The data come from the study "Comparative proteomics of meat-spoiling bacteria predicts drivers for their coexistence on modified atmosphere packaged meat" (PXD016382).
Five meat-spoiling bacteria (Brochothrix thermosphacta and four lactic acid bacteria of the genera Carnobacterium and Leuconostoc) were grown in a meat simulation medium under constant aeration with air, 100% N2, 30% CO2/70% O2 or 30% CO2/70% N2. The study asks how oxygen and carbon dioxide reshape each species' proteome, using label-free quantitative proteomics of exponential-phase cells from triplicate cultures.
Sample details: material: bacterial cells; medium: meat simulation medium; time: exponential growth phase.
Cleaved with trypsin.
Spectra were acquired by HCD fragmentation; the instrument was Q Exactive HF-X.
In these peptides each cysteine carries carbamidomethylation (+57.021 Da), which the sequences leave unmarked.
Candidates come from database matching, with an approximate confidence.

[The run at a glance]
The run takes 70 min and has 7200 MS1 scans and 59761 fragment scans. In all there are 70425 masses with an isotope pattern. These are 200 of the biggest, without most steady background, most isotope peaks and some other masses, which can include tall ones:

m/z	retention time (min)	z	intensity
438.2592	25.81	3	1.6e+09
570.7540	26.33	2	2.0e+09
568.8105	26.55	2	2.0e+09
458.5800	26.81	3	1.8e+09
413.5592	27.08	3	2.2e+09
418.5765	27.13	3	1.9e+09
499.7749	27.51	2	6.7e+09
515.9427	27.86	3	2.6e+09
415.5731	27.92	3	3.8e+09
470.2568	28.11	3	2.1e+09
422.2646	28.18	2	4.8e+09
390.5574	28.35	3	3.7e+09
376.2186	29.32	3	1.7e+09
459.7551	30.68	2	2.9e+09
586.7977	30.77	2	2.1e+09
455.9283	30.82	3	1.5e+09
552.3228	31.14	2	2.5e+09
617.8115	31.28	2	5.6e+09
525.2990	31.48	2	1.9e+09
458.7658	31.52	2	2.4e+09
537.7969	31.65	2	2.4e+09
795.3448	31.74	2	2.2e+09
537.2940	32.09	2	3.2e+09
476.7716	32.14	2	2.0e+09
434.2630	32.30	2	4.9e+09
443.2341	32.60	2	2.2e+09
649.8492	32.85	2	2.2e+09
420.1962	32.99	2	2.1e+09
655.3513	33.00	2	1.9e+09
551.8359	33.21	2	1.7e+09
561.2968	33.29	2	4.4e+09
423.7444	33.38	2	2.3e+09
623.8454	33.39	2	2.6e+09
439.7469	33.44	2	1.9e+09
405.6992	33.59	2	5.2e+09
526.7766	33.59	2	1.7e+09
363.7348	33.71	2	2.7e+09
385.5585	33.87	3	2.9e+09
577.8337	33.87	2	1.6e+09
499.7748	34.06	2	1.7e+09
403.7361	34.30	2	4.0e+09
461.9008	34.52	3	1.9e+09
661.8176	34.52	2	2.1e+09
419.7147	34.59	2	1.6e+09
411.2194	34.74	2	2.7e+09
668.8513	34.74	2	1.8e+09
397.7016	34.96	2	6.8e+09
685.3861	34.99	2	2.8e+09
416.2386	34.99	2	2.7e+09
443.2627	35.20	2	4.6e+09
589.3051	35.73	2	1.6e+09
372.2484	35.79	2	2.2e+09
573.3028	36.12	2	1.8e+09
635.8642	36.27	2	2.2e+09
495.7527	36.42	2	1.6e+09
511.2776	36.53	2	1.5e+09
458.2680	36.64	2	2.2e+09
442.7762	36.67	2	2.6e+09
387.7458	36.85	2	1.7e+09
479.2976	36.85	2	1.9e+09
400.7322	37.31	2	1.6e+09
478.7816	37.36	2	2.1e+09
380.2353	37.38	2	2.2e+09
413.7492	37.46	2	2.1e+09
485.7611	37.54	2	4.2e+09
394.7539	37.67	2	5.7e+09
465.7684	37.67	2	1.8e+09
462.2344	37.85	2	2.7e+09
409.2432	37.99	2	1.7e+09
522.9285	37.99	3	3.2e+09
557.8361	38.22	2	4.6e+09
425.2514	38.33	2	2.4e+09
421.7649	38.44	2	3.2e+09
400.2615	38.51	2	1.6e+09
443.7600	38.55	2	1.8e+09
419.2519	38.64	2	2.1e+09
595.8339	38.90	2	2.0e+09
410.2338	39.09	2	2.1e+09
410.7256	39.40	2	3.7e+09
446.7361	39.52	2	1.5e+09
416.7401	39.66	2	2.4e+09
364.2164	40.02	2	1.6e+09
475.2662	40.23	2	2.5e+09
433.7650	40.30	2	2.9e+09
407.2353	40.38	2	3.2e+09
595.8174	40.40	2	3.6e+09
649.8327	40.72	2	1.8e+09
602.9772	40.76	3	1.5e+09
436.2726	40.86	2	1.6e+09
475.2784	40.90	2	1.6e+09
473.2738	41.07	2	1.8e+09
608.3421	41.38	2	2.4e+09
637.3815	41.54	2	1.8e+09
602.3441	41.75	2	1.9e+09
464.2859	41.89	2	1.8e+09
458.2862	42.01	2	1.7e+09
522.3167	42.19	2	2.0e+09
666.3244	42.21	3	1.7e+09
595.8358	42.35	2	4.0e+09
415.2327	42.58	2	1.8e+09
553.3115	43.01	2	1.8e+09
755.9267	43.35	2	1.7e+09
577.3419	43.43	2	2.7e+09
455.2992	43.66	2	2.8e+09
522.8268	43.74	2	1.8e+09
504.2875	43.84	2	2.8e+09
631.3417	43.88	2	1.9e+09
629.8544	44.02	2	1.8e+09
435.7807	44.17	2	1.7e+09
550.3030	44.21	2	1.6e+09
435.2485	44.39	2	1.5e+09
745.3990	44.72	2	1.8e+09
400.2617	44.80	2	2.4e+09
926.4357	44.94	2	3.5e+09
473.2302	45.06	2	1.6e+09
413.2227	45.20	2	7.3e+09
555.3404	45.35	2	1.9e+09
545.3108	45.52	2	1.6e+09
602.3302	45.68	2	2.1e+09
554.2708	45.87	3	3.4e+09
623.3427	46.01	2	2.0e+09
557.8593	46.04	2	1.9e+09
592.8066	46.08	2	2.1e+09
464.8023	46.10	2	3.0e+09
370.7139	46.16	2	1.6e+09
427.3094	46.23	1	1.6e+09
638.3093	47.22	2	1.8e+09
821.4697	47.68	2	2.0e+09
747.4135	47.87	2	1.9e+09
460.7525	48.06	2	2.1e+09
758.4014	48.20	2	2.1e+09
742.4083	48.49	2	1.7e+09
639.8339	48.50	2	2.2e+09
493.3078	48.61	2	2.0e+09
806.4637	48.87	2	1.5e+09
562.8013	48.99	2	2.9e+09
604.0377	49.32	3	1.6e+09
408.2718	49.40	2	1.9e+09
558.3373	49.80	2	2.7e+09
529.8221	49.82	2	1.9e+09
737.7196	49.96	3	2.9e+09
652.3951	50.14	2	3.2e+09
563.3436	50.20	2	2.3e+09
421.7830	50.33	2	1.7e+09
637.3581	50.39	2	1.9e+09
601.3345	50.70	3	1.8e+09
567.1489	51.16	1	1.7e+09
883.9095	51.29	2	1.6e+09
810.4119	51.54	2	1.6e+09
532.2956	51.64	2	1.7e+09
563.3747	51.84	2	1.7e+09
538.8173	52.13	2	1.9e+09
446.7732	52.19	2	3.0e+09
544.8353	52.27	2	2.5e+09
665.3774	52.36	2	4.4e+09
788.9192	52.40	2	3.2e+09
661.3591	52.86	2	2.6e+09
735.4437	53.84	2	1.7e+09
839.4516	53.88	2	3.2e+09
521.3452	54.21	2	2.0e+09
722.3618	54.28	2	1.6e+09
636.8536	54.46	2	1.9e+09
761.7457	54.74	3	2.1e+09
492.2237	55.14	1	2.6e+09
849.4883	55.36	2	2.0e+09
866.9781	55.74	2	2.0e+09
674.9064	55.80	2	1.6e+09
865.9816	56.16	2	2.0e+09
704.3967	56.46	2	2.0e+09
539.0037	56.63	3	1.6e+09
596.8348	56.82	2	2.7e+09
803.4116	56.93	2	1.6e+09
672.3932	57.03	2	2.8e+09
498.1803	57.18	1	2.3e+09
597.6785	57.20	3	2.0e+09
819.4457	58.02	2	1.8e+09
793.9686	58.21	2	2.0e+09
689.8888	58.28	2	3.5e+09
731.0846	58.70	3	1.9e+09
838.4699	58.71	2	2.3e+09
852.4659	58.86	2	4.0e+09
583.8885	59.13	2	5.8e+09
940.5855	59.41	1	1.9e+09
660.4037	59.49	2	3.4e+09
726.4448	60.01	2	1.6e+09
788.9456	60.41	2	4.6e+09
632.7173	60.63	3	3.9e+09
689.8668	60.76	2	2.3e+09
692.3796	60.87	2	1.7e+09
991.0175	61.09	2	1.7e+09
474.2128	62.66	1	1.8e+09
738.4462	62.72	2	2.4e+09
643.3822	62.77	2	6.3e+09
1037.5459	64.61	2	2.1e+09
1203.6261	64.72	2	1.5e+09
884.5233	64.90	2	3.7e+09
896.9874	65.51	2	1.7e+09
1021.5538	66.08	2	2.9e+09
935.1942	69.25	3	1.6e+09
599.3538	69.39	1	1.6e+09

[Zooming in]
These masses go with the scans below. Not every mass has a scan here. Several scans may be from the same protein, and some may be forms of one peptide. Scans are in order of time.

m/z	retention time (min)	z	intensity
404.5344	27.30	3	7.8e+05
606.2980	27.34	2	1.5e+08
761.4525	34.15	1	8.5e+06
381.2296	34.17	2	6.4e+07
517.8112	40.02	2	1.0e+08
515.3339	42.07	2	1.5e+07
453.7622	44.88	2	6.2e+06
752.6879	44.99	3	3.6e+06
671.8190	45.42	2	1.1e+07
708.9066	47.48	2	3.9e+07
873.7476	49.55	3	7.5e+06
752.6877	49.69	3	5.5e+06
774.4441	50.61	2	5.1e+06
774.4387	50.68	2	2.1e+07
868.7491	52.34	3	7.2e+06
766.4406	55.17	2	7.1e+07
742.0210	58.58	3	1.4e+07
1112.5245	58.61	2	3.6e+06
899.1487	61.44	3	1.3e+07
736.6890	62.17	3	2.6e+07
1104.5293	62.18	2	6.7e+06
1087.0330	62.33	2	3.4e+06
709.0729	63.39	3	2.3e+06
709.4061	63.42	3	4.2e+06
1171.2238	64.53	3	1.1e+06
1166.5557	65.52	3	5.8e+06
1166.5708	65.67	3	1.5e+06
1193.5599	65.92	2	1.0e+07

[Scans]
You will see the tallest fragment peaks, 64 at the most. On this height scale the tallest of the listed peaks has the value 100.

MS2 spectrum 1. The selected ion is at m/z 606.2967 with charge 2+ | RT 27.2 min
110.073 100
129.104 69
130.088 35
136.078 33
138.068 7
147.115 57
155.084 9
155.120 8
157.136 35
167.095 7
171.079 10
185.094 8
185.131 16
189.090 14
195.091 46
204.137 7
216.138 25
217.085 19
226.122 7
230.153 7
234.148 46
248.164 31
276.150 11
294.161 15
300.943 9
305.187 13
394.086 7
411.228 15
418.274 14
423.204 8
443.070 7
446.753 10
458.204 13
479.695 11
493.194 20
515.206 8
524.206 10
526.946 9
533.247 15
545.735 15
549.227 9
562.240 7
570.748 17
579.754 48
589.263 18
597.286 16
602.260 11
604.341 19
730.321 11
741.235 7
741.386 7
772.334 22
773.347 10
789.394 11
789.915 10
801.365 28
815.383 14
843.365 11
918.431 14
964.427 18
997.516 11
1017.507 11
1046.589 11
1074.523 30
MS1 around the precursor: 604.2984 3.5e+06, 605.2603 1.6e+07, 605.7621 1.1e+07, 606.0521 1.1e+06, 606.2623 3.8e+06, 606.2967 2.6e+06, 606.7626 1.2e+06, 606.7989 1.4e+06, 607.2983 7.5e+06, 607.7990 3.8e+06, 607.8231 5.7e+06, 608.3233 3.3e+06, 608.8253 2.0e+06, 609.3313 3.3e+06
Suggested sequence: HGVEGSYAYTK - 99%
Peak identities: y1 147.115; y2 248.164; y3 411.228; y7 789.394; y8 918.431; y9 1017.507; y10 1074.523; b2 195.091; b3 294.161; b4 423.204; b7 730.321; b8 801.365; b9 964.427; b10 2+ 533.247; y1-H2O 129.104; y1-NH3 130.088; y2-H2O 230.153; b3-H2O 276.150; a2 167.095; prec-H2O 2+ 597.286; immonium H 110.073; immonium Y 136.078

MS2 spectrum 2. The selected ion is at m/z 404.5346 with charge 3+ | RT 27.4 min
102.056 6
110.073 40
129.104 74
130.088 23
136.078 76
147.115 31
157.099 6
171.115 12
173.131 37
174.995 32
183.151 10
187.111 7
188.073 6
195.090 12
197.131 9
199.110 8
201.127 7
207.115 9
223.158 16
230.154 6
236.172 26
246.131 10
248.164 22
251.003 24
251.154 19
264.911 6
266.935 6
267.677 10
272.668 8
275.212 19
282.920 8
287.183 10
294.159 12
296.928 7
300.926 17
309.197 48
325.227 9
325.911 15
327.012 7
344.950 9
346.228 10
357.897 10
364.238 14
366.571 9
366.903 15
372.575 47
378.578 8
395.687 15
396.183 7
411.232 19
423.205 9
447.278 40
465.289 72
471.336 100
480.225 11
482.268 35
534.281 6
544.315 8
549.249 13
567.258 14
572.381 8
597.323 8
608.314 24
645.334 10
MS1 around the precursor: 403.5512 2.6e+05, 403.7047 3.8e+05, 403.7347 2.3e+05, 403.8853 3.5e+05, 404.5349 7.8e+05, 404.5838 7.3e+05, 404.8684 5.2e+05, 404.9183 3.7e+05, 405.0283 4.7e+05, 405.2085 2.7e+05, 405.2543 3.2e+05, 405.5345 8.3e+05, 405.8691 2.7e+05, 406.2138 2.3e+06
The same neutral mass as scan 1, at another charge and at about the same time. Recurring here: scan 1's b2, b3, b4, y1, y2 and y3.
Suggested sequence: HGVEGSYAYTK - 99%
Peak identities: y1 147.115; y2 248.164; y3 411.232; y4 482.268; y5 645.334; b2 195.090; b3 294.159; b4 423.205; b5 480.225; b6 567.258; y1-H2O 129.104; y1-NH3 130.088; y2-H2O 230.154; b6-H2O 549.249; immonium E 102.056; immonium H 110.073; immonium Y 136.078

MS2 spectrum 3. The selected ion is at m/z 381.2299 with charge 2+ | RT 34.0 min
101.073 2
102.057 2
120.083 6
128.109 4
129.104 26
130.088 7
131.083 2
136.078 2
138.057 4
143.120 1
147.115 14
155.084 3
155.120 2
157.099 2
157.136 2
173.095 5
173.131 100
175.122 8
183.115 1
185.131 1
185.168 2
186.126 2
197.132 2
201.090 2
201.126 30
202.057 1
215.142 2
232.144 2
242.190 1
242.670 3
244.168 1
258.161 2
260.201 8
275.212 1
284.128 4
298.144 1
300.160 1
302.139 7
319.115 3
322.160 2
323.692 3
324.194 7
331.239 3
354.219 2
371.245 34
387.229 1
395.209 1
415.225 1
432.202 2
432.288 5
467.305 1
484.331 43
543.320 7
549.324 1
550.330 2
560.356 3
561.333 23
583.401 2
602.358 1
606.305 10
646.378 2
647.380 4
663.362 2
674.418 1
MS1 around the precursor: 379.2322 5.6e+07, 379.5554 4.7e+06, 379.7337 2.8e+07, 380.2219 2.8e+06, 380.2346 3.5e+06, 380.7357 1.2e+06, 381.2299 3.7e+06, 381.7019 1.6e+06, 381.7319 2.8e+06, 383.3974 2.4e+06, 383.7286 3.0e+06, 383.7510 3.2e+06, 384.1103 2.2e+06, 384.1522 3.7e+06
Suggested sequence: SIETALK - 99%
Peak identities: y1 147.115; y2 260.201; y3 331.239; y4 432.288; y5 561.333; y6 674.418; b2 201.126; y1-H2O 129.104; y1-NH3 130.088; y2-H2O 242.190; y5-H2O 543.320; b2-H2O 183.115; a2 173.131; internal TA-H2O 155.084; internal AL-CO 157.136; internal TA 173.095; internal AL 185.131; internal ETA-H2O 284.128; internal ETA 302.139; internal IETA 415.225; immonium E 102.057

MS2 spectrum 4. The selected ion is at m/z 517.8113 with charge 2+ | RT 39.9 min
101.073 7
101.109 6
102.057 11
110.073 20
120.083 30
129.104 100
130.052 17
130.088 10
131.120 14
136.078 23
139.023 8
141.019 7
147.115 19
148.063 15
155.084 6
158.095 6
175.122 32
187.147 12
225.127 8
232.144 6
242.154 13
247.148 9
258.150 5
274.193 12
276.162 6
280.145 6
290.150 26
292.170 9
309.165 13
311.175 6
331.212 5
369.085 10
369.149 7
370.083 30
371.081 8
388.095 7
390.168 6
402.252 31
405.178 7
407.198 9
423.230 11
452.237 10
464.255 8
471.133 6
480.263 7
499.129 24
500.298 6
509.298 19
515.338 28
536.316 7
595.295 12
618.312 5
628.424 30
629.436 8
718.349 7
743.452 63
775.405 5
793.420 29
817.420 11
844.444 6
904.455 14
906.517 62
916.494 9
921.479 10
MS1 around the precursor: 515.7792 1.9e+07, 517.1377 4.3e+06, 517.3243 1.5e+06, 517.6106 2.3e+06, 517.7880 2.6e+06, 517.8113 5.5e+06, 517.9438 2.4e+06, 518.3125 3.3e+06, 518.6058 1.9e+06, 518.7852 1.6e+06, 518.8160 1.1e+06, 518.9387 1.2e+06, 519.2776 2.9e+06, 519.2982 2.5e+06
Suggested sequence: KYDLIAVGR - 99%
Peak identities: y1 175.122; y2 232.144; y3 331.212; y4 402.252; y5 515.338; y6 628.424; y7 743.452; y8 906.517; b2 292.170; b3 407.198; y1-NH3 158.095; b3-NH3 390.168; a1 101.109; prec-NH3 2+ 509.298; immonium Y 136.078
Likely co-fragmented peptide: IQEQLFEK/2 at m/z 517.79, with y1 147.115; b2 242.154; y3 423.230; y4 536.316; y6 793.420; y7 921.479

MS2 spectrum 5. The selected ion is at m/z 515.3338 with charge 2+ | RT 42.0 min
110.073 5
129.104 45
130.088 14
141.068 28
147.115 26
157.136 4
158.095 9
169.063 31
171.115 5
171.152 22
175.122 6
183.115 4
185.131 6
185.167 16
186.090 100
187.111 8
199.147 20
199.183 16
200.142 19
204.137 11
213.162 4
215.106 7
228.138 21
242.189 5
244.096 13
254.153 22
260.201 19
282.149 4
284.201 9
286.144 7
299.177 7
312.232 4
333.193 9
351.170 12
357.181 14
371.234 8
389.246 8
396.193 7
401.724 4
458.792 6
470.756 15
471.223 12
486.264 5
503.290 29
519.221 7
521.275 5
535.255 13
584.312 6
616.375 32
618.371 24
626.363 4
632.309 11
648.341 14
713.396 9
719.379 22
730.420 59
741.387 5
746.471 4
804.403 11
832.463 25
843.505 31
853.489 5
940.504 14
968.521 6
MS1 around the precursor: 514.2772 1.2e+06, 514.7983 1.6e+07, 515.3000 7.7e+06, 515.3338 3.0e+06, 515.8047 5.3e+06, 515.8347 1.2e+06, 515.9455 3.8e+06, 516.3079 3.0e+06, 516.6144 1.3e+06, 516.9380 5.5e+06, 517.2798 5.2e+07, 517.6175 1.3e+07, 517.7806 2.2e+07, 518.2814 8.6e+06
Suggested sequence: LGLKPGFIGK - 90%
Peak identities: y1 147.115; y2 204.137; y6 618.371; y7 746.471; y9 2+ 458.792; b2 171.115; b3 284.201; y1-H2O 129.104; y1-NH3 130.088; y2-NH3 187.111
Likely co-fragmented peptide: ANININELK/2 at m/z 514.80, with b2 186.090; y2 260.201; b3 299.177; y3 389.246; y4 503.290; y5 616.375; y6 730.420; y7 843.505

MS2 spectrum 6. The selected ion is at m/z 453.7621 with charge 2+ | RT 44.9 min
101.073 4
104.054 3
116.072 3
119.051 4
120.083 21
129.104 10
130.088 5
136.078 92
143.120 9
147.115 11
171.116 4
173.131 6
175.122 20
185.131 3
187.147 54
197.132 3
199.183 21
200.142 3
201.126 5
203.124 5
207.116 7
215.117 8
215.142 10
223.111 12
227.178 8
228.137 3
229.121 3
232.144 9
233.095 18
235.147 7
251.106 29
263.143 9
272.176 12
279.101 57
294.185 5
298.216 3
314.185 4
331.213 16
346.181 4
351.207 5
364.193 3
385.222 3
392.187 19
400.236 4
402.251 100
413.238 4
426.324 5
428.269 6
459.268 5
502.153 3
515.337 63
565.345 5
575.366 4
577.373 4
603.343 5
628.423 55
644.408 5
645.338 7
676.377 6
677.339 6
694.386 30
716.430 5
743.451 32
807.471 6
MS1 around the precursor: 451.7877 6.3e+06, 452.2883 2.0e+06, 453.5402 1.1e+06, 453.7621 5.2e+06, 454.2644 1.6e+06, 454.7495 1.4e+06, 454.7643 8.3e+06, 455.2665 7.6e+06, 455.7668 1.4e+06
Against scan 4, the neutral mass is about 128.10 Da lighter. The peaks in common include that scan's y1, y2, y3, y4, y5, y6 and y7. Moved by the same mass: scan 4's b3 to 279.101 (b2 here).
Suggested sequence: YDLIAVGR - 99%
Peak identities: y1 175.122; y2 232.144; y3 331.213; y4 402.251; y5 515.337; y6 628.423; y7 743.451; b2 279.101; b3 392.187; y2-NH3 215.117; y3-NH3 314.185; y4-NH3 385.222; a2 251.106; a3 364.193; internal AV-CO 143.120; internal AV 171.116; internal IA 185.131; internal LI-CO 199.183; internal DL-CO 201.126; internal LI 227.178; internal AVG 228.137; internal DL 229.121; internal LIA 298.216; immonium Y 136.078

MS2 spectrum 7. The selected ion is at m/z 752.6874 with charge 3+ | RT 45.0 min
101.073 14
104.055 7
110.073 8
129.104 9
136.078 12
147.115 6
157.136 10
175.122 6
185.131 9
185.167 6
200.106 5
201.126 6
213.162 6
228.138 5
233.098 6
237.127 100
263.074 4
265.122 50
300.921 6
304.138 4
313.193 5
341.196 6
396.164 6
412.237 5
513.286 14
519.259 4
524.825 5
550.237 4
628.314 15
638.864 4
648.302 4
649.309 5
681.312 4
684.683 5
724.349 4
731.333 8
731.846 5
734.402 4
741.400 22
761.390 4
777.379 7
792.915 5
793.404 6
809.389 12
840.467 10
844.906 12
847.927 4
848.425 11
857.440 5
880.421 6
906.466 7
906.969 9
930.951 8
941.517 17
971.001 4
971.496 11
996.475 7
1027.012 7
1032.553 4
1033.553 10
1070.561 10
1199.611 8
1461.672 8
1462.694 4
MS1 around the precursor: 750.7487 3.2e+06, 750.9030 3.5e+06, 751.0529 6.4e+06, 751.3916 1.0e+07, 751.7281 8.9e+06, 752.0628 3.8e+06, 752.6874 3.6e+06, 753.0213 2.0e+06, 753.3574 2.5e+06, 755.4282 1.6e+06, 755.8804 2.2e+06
Suggested sequence: TYMTAAGVDM(ox)EETVLDTAGHK - 99%
Peak identities: y1 147.115; y3 341.196; y4 412.237; y5 513.286; y6 628.314; y7 741.400; y8 840.467; y9 941.517; y10 1070.561; y11 1199.611; y13 1461.672; y13 2+ 731.333; y15 2+ 809.389; y16 2+ 844.906; y17 2+ 880.421; y18 2+ 930.951; y19 2+ 996.475; b2 265.122; b3 396.164; y1-H2O 129.104; y17-CH4SO 2+ 848.425; b5-H2O 550.237; b8-H2O 777.379; a2 237.127; internal VL-CO 185.167; internal AAG 200.106; internal TV 201.126; internal VL 213.162; internal AGV 228.138; internal MT 233.098; internal DM(ox) 263.074; internal MTA 304.138; immonium M 104.055; immonium H 110.073; immonium Y 136.078

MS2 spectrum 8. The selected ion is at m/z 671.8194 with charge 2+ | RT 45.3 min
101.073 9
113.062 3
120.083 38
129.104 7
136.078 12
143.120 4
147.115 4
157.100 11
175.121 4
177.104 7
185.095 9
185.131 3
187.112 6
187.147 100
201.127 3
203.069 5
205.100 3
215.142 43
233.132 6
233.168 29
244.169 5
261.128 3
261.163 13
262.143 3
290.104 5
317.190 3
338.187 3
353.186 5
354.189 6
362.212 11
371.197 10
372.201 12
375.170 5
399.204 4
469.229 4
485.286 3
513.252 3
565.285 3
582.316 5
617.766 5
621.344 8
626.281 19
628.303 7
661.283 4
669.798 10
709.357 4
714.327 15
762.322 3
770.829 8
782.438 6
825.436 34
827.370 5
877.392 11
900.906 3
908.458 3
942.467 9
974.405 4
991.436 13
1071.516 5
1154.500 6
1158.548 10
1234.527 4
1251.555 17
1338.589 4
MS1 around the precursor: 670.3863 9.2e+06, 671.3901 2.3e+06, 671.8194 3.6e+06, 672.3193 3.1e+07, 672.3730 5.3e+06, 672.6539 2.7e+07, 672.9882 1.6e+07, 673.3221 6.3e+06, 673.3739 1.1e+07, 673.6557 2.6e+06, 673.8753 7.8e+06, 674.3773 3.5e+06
Suggested sequence: SPSECSILMYR - 90%
Peak identities: y1 175.121; y2 338.187; y3 469.229; y4 582.316; y6 782.438; y7 942.467; y8 1071.516; y9 1158.548; y10 2+ 628.303; b2 185.095; y4-NH3 565.285; a2 157.100; immonium Y 136.078
Likely co-fragmented peptide: TLFLSDSPYNYSNNHDK/3 at m/z 672.32, with y1 147.115; b2 215.142; y2 262.143; b3 362.212; y3 399.204; y4 513.252; y6 714.327; y7 877.392; y8 991.436; y9 1154.500; y10 1251.555; y11 1338.589

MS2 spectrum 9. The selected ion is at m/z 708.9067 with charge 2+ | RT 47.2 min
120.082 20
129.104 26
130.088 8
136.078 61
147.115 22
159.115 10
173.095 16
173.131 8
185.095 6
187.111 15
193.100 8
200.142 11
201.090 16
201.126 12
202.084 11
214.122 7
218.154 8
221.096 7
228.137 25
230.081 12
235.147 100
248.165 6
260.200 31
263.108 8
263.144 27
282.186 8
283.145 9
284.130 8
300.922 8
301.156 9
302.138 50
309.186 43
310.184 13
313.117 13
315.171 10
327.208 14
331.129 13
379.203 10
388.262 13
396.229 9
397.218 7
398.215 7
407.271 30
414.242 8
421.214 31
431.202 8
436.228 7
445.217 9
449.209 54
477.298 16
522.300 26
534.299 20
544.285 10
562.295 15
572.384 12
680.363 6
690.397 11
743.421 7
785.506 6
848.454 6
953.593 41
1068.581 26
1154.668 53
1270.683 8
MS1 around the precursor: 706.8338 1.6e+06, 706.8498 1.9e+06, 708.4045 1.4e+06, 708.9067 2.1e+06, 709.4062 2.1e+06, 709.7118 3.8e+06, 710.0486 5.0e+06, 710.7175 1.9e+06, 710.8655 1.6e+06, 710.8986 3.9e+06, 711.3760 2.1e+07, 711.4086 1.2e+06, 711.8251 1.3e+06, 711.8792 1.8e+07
Suggested sequence: YVGGSPANVAIGLAK - 90%
Peak identities: y1 147.115; y2 218.154; y4 388.262; y6 572.384; y8 785.506; y10 953.593; y10 2+ 477.298; y13 1154.668; b2 263.144; b14 1270.683; y1-H2O 129.104; y1-NH3 130.088; y2-H2O 200.142; y2-NH3 201.126; a2 235.147; internal GGS 202.084; internal VGG 214.122; internal PAN 283.145; internal VGGS 301.156; immonium Y 136.078

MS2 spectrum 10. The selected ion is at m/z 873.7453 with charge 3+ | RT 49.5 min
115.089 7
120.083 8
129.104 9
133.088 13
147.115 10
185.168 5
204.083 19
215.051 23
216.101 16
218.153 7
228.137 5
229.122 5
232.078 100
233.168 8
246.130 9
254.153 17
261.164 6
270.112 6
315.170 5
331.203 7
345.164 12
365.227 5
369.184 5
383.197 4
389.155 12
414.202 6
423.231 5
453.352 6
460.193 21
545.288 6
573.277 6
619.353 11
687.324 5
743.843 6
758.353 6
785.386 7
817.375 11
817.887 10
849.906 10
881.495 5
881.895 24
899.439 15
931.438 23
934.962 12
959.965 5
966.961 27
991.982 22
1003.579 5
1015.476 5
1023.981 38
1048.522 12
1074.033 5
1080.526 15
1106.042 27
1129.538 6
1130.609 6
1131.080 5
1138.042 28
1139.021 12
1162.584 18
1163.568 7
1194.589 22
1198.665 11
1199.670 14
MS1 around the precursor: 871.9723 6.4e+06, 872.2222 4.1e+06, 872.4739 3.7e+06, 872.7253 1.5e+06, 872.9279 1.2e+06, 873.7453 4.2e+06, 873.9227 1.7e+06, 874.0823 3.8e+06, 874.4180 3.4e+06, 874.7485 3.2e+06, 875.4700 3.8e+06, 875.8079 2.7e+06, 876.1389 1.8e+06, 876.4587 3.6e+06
Suggested sequence: ACIDLNAVEFNRPM(ox)EETM(ox)TFAK - 99%
Peak identities: y1 147.115; y2 218.153; y3 365.227; y12 2+ 743.843; y13 2+ 817.375; y14 2+ 881.895; y15 2+ 931.438; y16 2+ 966.961; y17 2+ 1023.981; y18 2+ 1080.526; y19 2+ 1138.042; y20 2+ 1194.589; b2 232.078; b3 345.164; b4 460.193; b5 573.277; b6 687.324; b7 758.353; y1-H2O 129.104; y13-CH4SO 2+ 785.386; y14-CH4SO 2+ 849.906; y15-CH4SO 2+ 899.439; y16-CH4SO 2+ 934.962; y17-CH4SO 2+ 991.982; y17-NH3 2+ 1015.476; y18-CH4SO 2+ 1048.522; y19-CH4SO 2+ 1106.042; y19-NH3 2+ 1129.538; y20-CH4SO 2+ 1162.584; a2 204.083; internal LN 228.137; internal ID 229.122; internal CID 389.155; internal DLNA 414.202; immonium F 120.083

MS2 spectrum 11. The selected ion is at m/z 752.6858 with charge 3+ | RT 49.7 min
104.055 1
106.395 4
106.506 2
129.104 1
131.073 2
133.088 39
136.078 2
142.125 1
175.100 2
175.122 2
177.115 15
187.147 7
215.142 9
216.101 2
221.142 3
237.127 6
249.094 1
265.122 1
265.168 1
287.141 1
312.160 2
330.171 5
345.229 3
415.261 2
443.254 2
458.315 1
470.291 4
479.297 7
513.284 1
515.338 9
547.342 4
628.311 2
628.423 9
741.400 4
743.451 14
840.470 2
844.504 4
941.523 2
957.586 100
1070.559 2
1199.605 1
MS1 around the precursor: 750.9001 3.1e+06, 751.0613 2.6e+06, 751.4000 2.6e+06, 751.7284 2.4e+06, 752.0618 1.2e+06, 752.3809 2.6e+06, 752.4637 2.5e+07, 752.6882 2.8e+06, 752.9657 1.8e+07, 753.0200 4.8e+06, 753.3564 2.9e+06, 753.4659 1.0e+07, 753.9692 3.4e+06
Suggested sequence: TYM(ox)TAAGVDMEETVLDTAGHK - 50%; alternatively TYMTAAGVDM(ox)EETVLDTAGHK - 40%
The fragments leave the site open.
Peak identities, assuming the first: y5 513.284; y6 628.311; y7 741.400; y8 840.470; y9 941.523; y10 1070.559; y11 1199.605; b2 265.122; y1-H2O 129.104; a2 237.127; immonium M 104.055; immonium Y 136.078

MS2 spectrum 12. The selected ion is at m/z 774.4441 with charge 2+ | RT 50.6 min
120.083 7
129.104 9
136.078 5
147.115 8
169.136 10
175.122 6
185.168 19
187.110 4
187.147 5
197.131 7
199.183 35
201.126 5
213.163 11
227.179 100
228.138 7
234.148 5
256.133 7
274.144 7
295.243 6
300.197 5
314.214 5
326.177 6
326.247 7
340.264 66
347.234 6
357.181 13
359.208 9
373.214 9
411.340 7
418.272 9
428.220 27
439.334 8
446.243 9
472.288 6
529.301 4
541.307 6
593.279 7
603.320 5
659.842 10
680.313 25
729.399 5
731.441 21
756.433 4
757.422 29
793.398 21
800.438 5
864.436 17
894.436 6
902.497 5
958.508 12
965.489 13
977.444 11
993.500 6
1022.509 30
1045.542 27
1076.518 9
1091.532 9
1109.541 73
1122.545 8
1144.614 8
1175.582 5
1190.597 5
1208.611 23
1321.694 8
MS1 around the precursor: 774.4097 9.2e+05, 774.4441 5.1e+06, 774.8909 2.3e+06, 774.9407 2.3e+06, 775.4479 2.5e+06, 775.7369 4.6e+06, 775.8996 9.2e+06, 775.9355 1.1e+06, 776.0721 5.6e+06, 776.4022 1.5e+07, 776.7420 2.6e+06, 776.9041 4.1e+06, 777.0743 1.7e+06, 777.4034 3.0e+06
Suggested sequence: LLLVSGTALSM(ox)SPSR - 90%
Peak identities: y1 175.122; y3 359.208; y4 446.243; y5 593.279; y6 680.313; y7 793.398; y8 864.436; y9 965.489; y10 1022.509; y11 1109.541; y12 1208.611; y13 1321.694; b2 227.179; b3 340.264; b4 439.334; y7-CH4SO 729.399; y8-CH4SO 800.438; y10-CH4SO 958.508; y11-CH4SO 1045.542; y11-H2O 1091.532; y12-CH4SO 1144.614; y12-H2O 1190.597; a2 199.183; a4 411.340; internal LV-CO 185.168; internal VS 187.110; internal LS 201.126; internal LV 213.163; internal LVS 300.197; internal LLV 326.247; internal TALS 373.214

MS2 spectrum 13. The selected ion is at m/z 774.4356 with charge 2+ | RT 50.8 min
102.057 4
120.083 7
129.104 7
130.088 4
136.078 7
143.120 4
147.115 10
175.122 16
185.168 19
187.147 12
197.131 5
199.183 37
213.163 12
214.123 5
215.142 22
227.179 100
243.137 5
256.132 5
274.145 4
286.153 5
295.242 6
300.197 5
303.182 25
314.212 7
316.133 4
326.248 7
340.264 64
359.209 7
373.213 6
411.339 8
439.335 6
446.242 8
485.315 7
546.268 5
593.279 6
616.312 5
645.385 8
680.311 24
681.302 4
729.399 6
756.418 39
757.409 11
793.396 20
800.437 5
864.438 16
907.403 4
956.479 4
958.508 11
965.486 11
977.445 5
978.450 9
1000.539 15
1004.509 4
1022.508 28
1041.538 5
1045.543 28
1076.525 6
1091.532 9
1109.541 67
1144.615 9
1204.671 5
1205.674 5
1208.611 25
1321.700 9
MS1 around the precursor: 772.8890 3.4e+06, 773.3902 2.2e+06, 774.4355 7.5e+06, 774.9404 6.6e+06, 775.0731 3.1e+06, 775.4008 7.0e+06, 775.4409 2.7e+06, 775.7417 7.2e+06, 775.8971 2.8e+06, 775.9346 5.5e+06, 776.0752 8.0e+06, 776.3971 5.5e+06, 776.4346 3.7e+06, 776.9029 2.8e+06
The same precursor as scan 12 and at about the same time. Recurring here: that scan's y6, y7, y8, y9, y10, y11, y12 and y13.
Suggested sequence: LLLVSGTALSM(ox)SPSR - 99%
Peak identities: y1 175.122; y3 359.209; y4 446.242; y5 593.279; y6 680.311; y7 793.396; y8 864.438; y9 965.486; y10 1022.508; y11 1109.541; y12 1208.611; y13 1321.700; b2 227.179; b3 340.264; b4 439.335; y6-CH4SO 616.312; y7-CH4SO 729.399; y8-CH4SO 800.437; y10-CH4SO 958.508; y11-CH4SO 1045.543; y11-H2O 1091.532; y11-H2O 2+ 546.268; y12-CH4SO 1144.615; a2 199.183; a4 411.339; internal LV-CO 185.168; internal LV 213.163; internal LVS 300.197; internal LLV 326.248; internal TALS 373.213

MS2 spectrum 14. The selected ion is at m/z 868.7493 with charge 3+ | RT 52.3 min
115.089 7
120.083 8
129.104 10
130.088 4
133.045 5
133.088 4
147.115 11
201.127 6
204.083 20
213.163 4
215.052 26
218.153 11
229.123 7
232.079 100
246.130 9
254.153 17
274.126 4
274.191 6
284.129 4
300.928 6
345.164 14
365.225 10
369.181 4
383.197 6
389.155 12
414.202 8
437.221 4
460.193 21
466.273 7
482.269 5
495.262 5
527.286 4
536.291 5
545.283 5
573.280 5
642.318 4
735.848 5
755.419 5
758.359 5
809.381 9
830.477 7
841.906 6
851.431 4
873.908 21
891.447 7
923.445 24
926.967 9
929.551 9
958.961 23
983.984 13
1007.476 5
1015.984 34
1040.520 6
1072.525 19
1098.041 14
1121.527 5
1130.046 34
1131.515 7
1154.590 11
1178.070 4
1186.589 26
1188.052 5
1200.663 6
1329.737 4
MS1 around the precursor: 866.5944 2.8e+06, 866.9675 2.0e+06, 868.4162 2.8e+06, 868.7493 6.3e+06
Suggested sequence: ACIDLNAVEFNRPM(ox)EETMTFAK via the M+1 peak - 60%; alternatively ACIDLNAVEFNRPMEETM(ox)TFAK via the M+1 peak - 35%
The fragments leave the site open.
Peak identities, assuming the first: y1 147.115; y2 218.153; y3 365.225; y4 466.273; y12 2+ 735.848; y13 2+ 809.381; y14 2+ 873.908; y15 2+ 923.445; y16 2+ 958.961; y17 2+ 1015.984; y18 2+ 1072.525; y19 2+ 1130.046; y20 2+ 1186.589; b2 232.079; b3 345.164; b4 460.193; b5 573.280; b7 758.359; y1-H2O 129.104; y1-NH3 130.088; y2-NH3 201.127; y14-CH4SO 2+ 841.906; y15-CH4SO 2+ 891.447; y16-CH4SO 2+ 926.967; y17-CH4SO 2+ 983.984; y17-NH3 2+ 1007.476; y19-CH4SO 2+ 1098.041; y19-NH3 2+ 1121.527; y20-CH4SO 2+ 1154.590; y20-NH3 2+ 1178.070; a2 204.083; a5 545.283; internal ID 229.123; internal CI-CO 246.130; internal CI 274.126; internal CID 389.155; internal DLNA 414.202; immonium F 120.083; immonium C(cam) 133.045

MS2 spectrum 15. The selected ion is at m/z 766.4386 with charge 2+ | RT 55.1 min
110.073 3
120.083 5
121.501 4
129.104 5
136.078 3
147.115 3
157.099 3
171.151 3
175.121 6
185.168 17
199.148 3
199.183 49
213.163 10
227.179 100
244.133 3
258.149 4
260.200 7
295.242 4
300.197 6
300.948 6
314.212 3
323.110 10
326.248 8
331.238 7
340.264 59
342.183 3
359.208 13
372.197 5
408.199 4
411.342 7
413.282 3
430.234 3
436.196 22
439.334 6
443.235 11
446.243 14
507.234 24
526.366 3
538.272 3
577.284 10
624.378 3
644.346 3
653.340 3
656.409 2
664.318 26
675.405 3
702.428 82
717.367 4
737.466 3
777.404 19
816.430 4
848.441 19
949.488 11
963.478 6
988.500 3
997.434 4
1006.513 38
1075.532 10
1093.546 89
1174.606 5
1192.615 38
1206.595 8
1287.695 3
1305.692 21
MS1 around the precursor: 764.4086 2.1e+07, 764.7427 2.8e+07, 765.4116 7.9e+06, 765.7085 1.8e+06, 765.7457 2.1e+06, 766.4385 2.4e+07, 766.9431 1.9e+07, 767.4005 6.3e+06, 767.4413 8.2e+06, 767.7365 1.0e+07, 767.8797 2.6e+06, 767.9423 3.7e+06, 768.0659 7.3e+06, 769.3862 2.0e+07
Relative to scan 13, the neutral mass is about 15.99 Da lighter. Shared peaks include scan 13's b2, b3, b4, y1, y3 and y4. Moved by the same mass: scan 13's y5 to 577.284, y6 to 664.318, y7 to 777.404, y8 to 848.441, y9 to 949.488.
Suggested sequence: LLLVSGTALSMSPSR - 99%
Peak identities: y1 175.121; y3 359.208; y4 446.243; y5 577.284; y6 664.318; y7 777.404; y8 848.441; y9 949.488; y10 1006.513; y11 1093.546; y12 1192.615; y13 1305.692; b2 227.179; b3 340.264; b4 439.334; b5 526.366; y3-NH3 342.183; y10-H2O 988.500; y11-H2O 1075.532; y11-H2O 2+ 538.272; y12-H2O 1174.606; y13-H2O 1287.695; y13-H2O 2+ 644.346; b8-H2O 737.466; a2 199.183; a4 411.342; internal LV-CO 185.168; internal LV 213.163; internal VSG 244.133; internal LVS 300.197; internal LLV 326.248; internal LLVS 413.282

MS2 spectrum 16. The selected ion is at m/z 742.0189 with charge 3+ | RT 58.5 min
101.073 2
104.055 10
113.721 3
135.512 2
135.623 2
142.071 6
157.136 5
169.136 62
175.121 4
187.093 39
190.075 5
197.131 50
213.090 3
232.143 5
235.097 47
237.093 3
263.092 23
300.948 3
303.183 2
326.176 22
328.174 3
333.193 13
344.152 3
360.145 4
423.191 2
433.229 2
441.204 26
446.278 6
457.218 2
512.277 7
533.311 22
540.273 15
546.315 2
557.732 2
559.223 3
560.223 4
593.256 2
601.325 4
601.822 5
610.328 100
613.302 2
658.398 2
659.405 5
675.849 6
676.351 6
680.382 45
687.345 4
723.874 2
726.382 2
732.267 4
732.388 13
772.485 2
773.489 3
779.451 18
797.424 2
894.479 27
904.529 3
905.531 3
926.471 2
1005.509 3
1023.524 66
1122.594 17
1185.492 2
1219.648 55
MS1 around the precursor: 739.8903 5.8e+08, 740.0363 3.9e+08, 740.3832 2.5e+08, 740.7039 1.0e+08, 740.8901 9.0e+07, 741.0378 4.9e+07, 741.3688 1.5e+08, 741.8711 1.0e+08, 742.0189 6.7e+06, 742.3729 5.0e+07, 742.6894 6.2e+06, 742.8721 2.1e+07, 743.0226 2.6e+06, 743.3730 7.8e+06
Suggested sequence: HSSSDAM(ox)PDVAAIEALIQSHE - 90%
Peak identities: y5 613.302; y6 726.382; y7 797.424; y8 926.471; b7 732.267; b11 2+ 557.732; b12 1185.492; b12 2+ 593.256; immonium Q 101.073; immonium M 104.055

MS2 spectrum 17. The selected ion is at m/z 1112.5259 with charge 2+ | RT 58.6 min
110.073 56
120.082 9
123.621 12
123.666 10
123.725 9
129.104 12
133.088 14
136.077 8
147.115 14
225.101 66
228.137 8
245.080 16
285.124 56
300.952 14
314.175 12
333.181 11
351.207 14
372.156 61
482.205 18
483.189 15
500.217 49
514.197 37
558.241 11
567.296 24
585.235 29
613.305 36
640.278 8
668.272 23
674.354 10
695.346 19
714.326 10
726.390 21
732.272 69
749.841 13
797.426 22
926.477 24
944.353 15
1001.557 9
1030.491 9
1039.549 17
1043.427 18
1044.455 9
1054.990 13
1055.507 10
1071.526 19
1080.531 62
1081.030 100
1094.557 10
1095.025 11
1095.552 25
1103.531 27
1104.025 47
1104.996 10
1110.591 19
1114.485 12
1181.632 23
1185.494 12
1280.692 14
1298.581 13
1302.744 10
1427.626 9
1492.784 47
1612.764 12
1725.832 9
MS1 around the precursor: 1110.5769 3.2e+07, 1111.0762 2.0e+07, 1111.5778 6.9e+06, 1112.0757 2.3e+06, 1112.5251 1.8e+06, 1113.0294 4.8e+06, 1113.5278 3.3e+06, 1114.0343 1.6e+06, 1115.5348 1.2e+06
Same neutral mass as scan 16, in a different charge state and at about the same time. Recurring here: that scan's b7, b12, y5, y6, y7 and y8.
Suggested sequence: HSSSDAM(ox)PDVAAIEALIQSHE - 99%
Peak identities: y2 285.124; y3 372.156; y4 500.217; y5 613.305; y6 726.390; y7 797.426; y8 926.477; y9 1039.549; y10 1110.591; y11 1181.632; y12 1280.692; y14 1492.784; b2 225.101; b5 514.197; b6 585.235; b7 732.272; b9 944.353; b10 1043.427; b12 1185.494; b13 1298.581; b14 1427.626; b14 2+ 714.326; b15 2+ 749.841; y4-H2O 482.205; y4-NH3 483.189; b7-CH4SO 668.272; b20-NH3 2+ 1030.491; prec-CH4SO 2+ 1080.531; prec-H2O 2+ 1103.531; prec-NH3 2+ 1104.025; internal AIE 314.175; immonium H 110.073; prec-CH4SO 2+ iso1 1081.030

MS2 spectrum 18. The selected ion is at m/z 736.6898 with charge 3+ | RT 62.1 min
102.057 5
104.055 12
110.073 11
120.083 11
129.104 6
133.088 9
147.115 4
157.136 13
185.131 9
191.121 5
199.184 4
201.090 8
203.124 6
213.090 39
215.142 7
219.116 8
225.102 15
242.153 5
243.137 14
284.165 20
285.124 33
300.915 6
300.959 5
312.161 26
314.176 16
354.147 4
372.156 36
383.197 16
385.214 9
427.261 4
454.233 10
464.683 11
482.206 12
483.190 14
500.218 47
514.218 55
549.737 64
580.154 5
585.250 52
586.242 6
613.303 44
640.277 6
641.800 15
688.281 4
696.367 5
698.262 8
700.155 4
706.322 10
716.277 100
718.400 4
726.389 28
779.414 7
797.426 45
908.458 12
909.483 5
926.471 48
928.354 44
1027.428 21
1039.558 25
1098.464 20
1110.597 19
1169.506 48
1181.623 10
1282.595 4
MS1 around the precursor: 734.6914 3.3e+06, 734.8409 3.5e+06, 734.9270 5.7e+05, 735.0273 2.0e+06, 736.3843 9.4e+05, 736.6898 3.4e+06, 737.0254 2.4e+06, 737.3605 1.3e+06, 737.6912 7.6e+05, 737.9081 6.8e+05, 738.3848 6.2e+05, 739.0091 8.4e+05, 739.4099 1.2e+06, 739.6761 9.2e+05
Compared with scan 16, this peptide measures about 15.99 Da lighter. Recurring here: that scan's y5, y6, y7 and y8. Shifted by that mass, divided by the ion's charge: scan 16's b7 to 716.277, b11 2+ to 549.737, b12 to 1169.506.
Suggested sequence: HSSSDAMPDVAAIEALIQSHE - 99%
Peak identities: y2 285.124; y3 372.156; y4 500.218; y5 613.303; y6 726.389; y7 797.426; y8 926.471; y9 1039.558; y10 1110.597; y11 1181.623; b2 225.102; b7 716.277; b9 928.354; b9 2+ 464.683; b10 1027.428; b10 2+ 514.218; b11 1098.464; b11 2+ 549.737; b12 1169.506; b13 1282.595; b13 2+ 641.800; b14 2+ 706.322; y3-H2O 354.147; y4-H2O 482.206; y4-NH3 483.190; y7-H2O 779.414; y8-H2O 908.458; b7-H2O 698.262; a7 688.281; internal AI-CO 157.136; internal AI 185.131; internal EA 201.090; internal PD 213.090; internal IE-CO 215.142; internal IQ 242.153; internal IE 243.137; internal PDV 312.161; internal AIE 314.176; internal PDVA 383.197; internal AAIE 385.214; internal IEAL 427.261; internal PDVAA 454.233; immonium E 102.057; immonium M 104.055; immonium H 110.073

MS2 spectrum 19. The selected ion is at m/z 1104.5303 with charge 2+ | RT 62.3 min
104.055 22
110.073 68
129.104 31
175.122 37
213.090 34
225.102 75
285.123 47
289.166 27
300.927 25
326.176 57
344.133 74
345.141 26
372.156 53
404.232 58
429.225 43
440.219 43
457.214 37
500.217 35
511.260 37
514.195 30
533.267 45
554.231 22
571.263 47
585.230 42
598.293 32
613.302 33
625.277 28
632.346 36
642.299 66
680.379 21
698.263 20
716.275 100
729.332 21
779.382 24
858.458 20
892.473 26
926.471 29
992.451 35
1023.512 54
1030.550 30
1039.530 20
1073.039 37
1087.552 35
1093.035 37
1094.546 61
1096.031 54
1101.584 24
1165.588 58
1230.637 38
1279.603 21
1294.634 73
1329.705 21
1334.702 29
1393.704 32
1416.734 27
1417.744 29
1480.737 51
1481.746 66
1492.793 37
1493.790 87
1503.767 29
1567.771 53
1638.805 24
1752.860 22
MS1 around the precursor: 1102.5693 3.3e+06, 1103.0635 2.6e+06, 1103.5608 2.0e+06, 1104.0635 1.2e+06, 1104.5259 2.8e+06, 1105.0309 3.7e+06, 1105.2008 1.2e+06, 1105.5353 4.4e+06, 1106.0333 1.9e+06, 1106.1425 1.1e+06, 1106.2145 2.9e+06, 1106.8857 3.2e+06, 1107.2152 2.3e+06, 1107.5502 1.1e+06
Same neutral mass as scan 18, at another charge and at about the same time. The peaks in common include that scan's b2, b7, y2, y3, y4, y5 and y8.
Suggested sequence: HSSSDAMPDVAAIEALIQSHE - 99%
Peak identities: y2 285.123; y3 372.156; y4 500.217; y5 613.302; y8 926.471; y14 1492.793; b2 225.102; b5 514.195; b6 585.230; b7 716.275; y12-NH3 2+ 632.346; b7-H2O 698.263; immonium M 104.055; immonium H 110.073
Likely co-fragmented peptide: MPDLNASSVEAAMLM(ox)VEGTAR/2 at m/z 1105.04, with y1 175.122; b3 344.133; y4 404.232; b4 457.214; b5 571.263; b6 642.299; b7 729.332; y7 779.382; y8 892.473; y9 1023.512; y10 1094.546; y11 1165.588; y12 1294.634; y13 1393.704; y14 1480.737; y15 1567.771; y16 1638.805

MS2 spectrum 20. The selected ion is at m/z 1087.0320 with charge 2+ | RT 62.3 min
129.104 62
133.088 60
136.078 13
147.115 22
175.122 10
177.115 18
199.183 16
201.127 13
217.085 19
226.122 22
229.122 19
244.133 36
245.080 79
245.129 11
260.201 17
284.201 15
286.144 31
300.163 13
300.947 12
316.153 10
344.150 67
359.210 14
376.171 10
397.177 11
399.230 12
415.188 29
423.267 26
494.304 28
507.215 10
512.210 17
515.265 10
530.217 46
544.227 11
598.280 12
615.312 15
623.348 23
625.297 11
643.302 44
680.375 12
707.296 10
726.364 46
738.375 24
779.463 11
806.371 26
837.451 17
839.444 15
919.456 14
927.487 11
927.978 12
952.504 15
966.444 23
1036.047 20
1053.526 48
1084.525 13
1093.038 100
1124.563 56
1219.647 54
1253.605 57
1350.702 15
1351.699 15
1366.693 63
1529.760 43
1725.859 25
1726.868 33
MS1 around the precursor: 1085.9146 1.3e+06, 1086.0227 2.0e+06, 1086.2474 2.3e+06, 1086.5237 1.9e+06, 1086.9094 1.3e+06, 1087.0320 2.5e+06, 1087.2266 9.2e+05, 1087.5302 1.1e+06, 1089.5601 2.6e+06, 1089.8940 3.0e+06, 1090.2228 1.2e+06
Suggested sequence: DEVADLYLEASEVDEAYIK via the M+1 peak - 99%
Peak identities: y1 147.115; y2 260.201; y3 423.267; y4 494.304; y5 623.348; y6 738.375; y7 837.451; y9 1053.526; y10 1124.563; y11 1253.605; y12 1366.693; y13 1529.760; b2 245.080; b3 344.150; b4 415.188; b5 530.217; b6 643.302; b7 806.371; b8 919.456; y1-H2O 129.104; b4-H2O 397.177; b5-H2O 512.210; b6-H2O 625.297; a2 217.085; a3 316.153; a6 615.312; internal EV-CO 201.127; internal EV 229.122; internal VAD 286.144; internal VADL 399.230; immonium Y 136.078

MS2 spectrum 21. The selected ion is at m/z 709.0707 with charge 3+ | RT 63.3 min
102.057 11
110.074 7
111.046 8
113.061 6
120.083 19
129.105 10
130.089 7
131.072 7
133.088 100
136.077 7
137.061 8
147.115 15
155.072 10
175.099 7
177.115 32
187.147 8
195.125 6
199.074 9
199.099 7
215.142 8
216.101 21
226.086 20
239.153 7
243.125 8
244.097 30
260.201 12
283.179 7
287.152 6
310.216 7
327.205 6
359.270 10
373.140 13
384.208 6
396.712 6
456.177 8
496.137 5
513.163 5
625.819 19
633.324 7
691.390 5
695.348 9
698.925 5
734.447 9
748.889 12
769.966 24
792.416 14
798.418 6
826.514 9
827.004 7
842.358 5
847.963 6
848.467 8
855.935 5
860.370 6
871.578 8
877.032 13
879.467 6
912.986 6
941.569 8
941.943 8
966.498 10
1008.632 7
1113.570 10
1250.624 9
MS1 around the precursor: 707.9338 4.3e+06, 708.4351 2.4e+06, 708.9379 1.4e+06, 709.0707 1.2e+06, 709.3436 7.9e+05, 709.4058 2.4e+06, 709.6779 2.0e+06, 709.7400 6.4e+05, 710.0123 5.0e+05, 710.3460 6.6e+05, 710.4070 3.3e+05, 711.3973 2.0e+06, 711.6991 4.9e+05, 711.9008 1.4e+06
Suggested sequence: NEETIAALFQHSAQLIVIK - 99%
Peak identities: y1 147.115; y2 260.201; y3 359.270; y8 871.578; y9 1008.632; y12 2+ 698.925; y13 2+ 734.447; y14 2+ 769.966; y15 2+ 826.514; y16 2+ 877.032; b2 244.097; b3 373.140; y1-H2O 129.105; y1-NH3 130.089; b2-H2O 226.086; b4-H2O 456.177; a2 216.101; immonium E 102.057; immonium H 110.074; immonium F 120.083

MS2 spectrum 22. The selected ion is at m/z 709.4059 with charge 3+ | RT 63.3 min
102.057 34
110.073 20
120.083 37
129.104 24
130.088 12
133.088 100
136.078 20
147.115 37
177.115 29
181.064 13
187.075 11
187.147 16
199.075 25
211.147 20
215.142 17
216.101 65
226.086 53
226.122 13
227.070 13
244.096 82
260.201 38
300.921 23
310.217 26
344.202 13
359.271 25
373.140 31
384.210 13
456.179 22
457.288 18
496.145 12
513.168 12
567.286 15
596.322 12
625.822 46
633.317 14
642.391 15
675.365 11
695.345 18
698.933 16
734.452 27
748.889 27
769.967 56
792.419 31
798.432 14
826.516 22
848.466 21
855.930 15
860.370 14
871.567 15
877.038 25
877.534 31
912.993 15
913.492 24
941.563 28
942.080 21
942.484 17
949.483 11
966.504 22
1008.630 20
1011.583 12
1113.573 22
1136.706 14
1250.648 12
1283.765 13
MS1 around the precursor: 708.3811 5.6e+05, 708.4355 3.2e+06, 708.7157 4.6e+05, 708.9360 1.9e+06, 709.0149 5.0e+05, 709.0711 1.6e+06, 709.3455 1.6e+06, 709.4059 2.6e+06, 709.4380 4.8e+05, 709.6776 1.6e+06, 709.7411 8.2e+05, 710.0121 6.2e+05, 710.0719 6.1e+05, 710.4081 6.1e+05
Suggested sequence: NEETIAALFQHSAQLIVIK via the M+1 peak - 99%
Peak identities: y1 147.115; y2 260.201; y3 359.271; y8 871.567; y9 1008.630; y10 1136.706; y11 1283.765; y11 2+ 642.391; y12 2+ 698.933; y13 2+ 734.452; y14 2+ 769.967; y15 2+ 826.516; y16 2+ 877.038; y17 2+ 941.563; b2 244.096; b3 373.140; y1-H2O 129.104; y1-NH3 130.088; b2-H2O 226.086; b2-NH3 227.070; b4-H2O 456.179; a2 216.101; immonium E 102.057; immonium H 110.073; immonium F 120.083; y16 2+ iso1 877.534

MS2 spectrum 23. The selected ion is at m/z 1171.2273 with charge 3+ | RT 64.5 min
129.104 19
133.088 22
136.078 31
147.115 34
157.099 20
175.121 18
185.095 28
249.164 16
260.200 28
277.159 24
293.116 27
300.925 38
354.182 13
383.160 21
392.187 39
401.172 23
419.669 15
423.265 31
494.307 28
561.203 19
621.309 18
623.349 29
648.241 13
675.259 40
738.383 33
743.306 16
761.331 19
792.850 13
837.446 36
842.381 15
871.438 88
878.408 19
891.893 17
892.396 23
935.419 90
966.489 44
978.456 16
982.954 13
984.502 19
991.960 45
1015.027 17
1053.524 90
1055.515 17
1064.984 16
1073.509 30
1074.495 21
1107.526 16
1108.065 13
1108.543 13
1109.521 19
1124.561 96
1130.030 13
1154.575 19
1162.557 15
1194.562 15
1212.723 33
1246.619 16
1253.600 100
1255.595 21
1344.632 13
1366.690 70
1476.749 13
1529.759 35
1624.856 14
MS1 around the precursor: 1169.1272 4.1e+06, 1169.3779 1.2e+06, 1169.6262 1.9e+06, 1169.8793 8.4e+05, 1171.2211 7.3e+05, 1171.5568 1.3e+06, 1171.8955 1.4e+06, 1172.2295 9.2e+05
Suggested sequence: SPSECSILM(ox)YRDEVADLYLEASEVDEAYIK - 99%
Peak identities: y1 147.115; y2 260.200; y3 423.265; y4 494.307; y5 623.349; y6 738.383; y7 837.446; y8 966.489; y9 1053.524; y10 1124.561; y11 1253.600; y12 1366.690; y13 1529.759; b2 185.095; b4 401.172; b5 561.203; b6 648.241; b7 761.331; b13 2+ 792.850; b14 2+ 842.381; b16 2+ 935.419; b17 2+ 991.960; b19 2+ 1130.030; b20 2+ 1194.562; y1-H2O 129.104; y10-NH3 1107.526; b4-H2O 383.160; b7-H2O 743.306; b17-H2O 2+ 982.954; b18-NH3 2+ 1064.984; a2 157.099; internal LY-CO 249.164; internal LY 277.159; internal DLY 392.187; immonium Y 136.078

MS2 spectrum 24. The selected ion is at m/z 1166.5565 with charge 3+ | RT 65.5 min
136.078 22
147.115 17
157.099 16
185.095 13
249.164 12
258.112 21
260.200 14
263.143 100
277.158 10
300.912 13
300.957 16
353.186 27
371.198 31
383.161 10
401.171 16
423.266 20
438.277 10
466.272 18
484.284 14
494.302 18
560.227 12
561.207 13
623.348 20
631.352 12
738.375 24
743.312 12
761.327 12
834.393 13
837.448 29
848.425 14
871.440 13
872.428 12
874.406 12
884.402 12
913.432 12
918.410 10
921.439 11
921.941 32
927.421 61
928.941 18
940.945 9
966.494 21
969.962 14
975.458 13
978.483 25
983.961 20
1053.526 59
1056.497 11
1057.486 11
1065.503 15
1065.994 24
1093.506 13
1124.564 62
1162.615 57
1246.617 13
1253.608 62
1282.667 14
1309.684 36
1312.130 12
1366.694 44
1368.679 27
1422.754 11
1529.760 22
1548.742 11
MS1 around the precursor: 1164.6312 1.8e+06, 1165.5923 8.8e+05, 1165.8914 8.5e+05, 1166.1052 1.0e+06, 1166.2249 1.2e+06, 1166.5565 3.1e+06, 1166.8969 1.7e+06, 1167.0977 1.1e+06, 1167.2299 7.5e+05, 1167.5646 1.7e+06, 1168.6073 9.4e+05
Suggested sequence: SPSECSILMYRDEVADLYLEASEVDEAYIK via the M+2 peak - 99%
Peak identities: y1 147.115; y2 260.200; y3 423.266; y4 494.302; y5 623.348; y6 738.375; y7 837.448; y8 966.494; y9 1053.526; y10 1124.564; y11 1253.608; y12 1366.694; y13 1529.760; b2 185.095; b4 401.171; b5 561.207; b7 761.327; b8 874.406; b14 2+ 834.393; b16 2+ 927.421; b17 2+ 983.961; b18 2+ 1065.503; b4-H2O 383.161; b7-H2O 743.312; b16-H2O 2+ 918.410; b18-H2O 2+ 1056.497; a2 157.099; internal LY-CO 249.164; internal LY 277.158; immonium Y 136.078

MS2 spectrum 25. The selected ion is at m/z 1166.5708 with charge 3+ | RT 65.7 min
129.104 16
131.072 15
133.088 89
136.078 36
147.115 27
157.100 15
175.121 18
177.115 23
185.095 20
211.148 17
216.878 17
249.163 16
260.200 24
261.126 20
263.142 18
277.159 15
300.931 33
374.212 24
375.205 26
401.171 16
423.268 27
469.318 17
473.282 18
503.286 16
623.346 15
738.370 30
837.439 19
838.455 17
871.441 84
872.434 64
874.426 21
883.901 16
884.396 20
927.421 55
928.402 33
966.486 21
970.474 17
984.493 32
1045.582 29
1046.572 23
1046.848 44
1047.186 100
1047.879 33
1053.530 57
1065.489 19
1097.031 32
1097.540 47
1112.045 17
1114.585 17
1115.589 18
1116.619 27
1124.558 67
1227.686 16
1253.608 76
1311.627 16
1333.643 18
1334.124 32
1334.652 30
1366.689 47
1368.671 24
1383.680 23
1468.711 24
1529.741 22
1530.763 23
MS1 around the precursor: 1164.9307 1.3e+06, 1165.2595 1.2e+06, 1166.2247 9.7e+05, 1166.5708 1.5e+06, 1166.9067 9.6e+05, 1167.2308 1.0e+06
Suggested sequence: SPSECSILMYRDEVADLYLEASEVDEAYIK via the M+2 peak - 99%
Peak identities: y1 147.115; y2 260.200; y3 423.268; y5 623.346; y6 738.370; y7 837.439; y8 966.486; y9 1053.530; y10 1124.558; y11 1253.608; y12 1366.689; y13 1529.741; y22 2+ 1311.627; b2 185.095; b4 401.171; b16 2+ 927.421; b18 2+ 1065.489; y1-H2O 129.104; a2 157.100; immonium Y 136.078

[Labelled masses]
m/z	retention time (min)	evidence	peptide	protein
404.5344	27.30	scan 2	HGVEGSYAYTK	iolC
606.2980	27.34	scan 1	HGVEGSYAYTK	iolC
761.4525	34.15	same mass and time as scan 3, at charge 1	SIETALK	iolC
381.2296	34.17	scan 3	SIETALK	iolC
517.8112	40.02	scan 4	KYDLIAVGR	iolC
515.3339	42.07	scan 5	LGLKPGFIGK	iolC
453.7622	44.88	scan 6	YDLIAVGR	iolC
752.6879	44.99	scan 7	TYMTAAGVDM(ox)EETVLDTAGHK	iolC
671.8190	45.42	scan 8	SPSECSILMYR	iolC
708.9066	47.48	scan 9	YVGGSPANVAIGLAK	iolC
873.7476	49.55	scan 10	ACIDLNAVEFNRPM(ox)EETM(ox)TFAK	iolC
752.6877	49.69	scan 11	TYM(ox)TAAGVDMEETVLDTAGHK (site uncertain)	iolC
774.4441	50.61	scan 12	LLLVSGTALSM(ox)SPSR	iolC
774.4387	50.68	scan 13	LLLVSGTALSM(ox)SPSR	iolC
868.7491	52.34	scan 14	ACIDLNAVEFNRPM(ox)EETMTFAK via the M+1 peak (site uncertain)	iolC
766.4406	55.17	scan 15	LLLVSGTALSMSPSR	iolC
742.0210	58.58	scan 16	HSSSDAM(ox)PDVAAIEALIQSHE	iolC
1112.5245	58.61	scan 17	HSSSDAM(ox)PDVAAIEALIQSHE	iolC
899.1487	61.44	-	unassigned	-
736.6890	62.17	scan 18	HSSSDAMPDVAAIEALIQSHE	iolC
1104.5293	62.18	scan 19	HSSSDAMPDVAAIEALIQSHE	iolC
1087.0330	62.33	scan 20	DEVADLYLEASEVDEAYIK via the M+1 peak	iolC
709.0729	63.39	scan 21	NEETIAALFQHSAQLIVIK	iolC
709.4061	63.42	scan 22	NEETIAALFQHSAQLIVIK via the M+1 peak	iolC
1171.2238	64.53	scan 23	SPSECSILM(ox)YRDEVADLYLEASEVDEAYIK	iolC
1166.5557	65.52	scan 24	SPSECSILMYRDEVADLYLEASEVDEAYIK via the M+2 peak	iolC
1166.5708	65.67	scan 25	SPSECSILMYRDEVADLYLEASEVDEAYIK via the M+2 peak	iolC
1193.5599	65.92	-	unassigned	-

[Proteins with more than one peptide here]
- Scans 1, 2, 3, 4, 5, 6, 7, 8, 9, 10, 11, 12, 13, 14, 15, 16, 17, 18, 19, 20, 21, 22, 23, 24 and 25: 14 peptides of 5-dehydro-2-deoxygluconokinase (iolC, A0A1D2KH85). These scans cover residues 10-65, 77-97, 107-136, 140-154, 220-249, 286-292 and 305-325 of its 325 residues.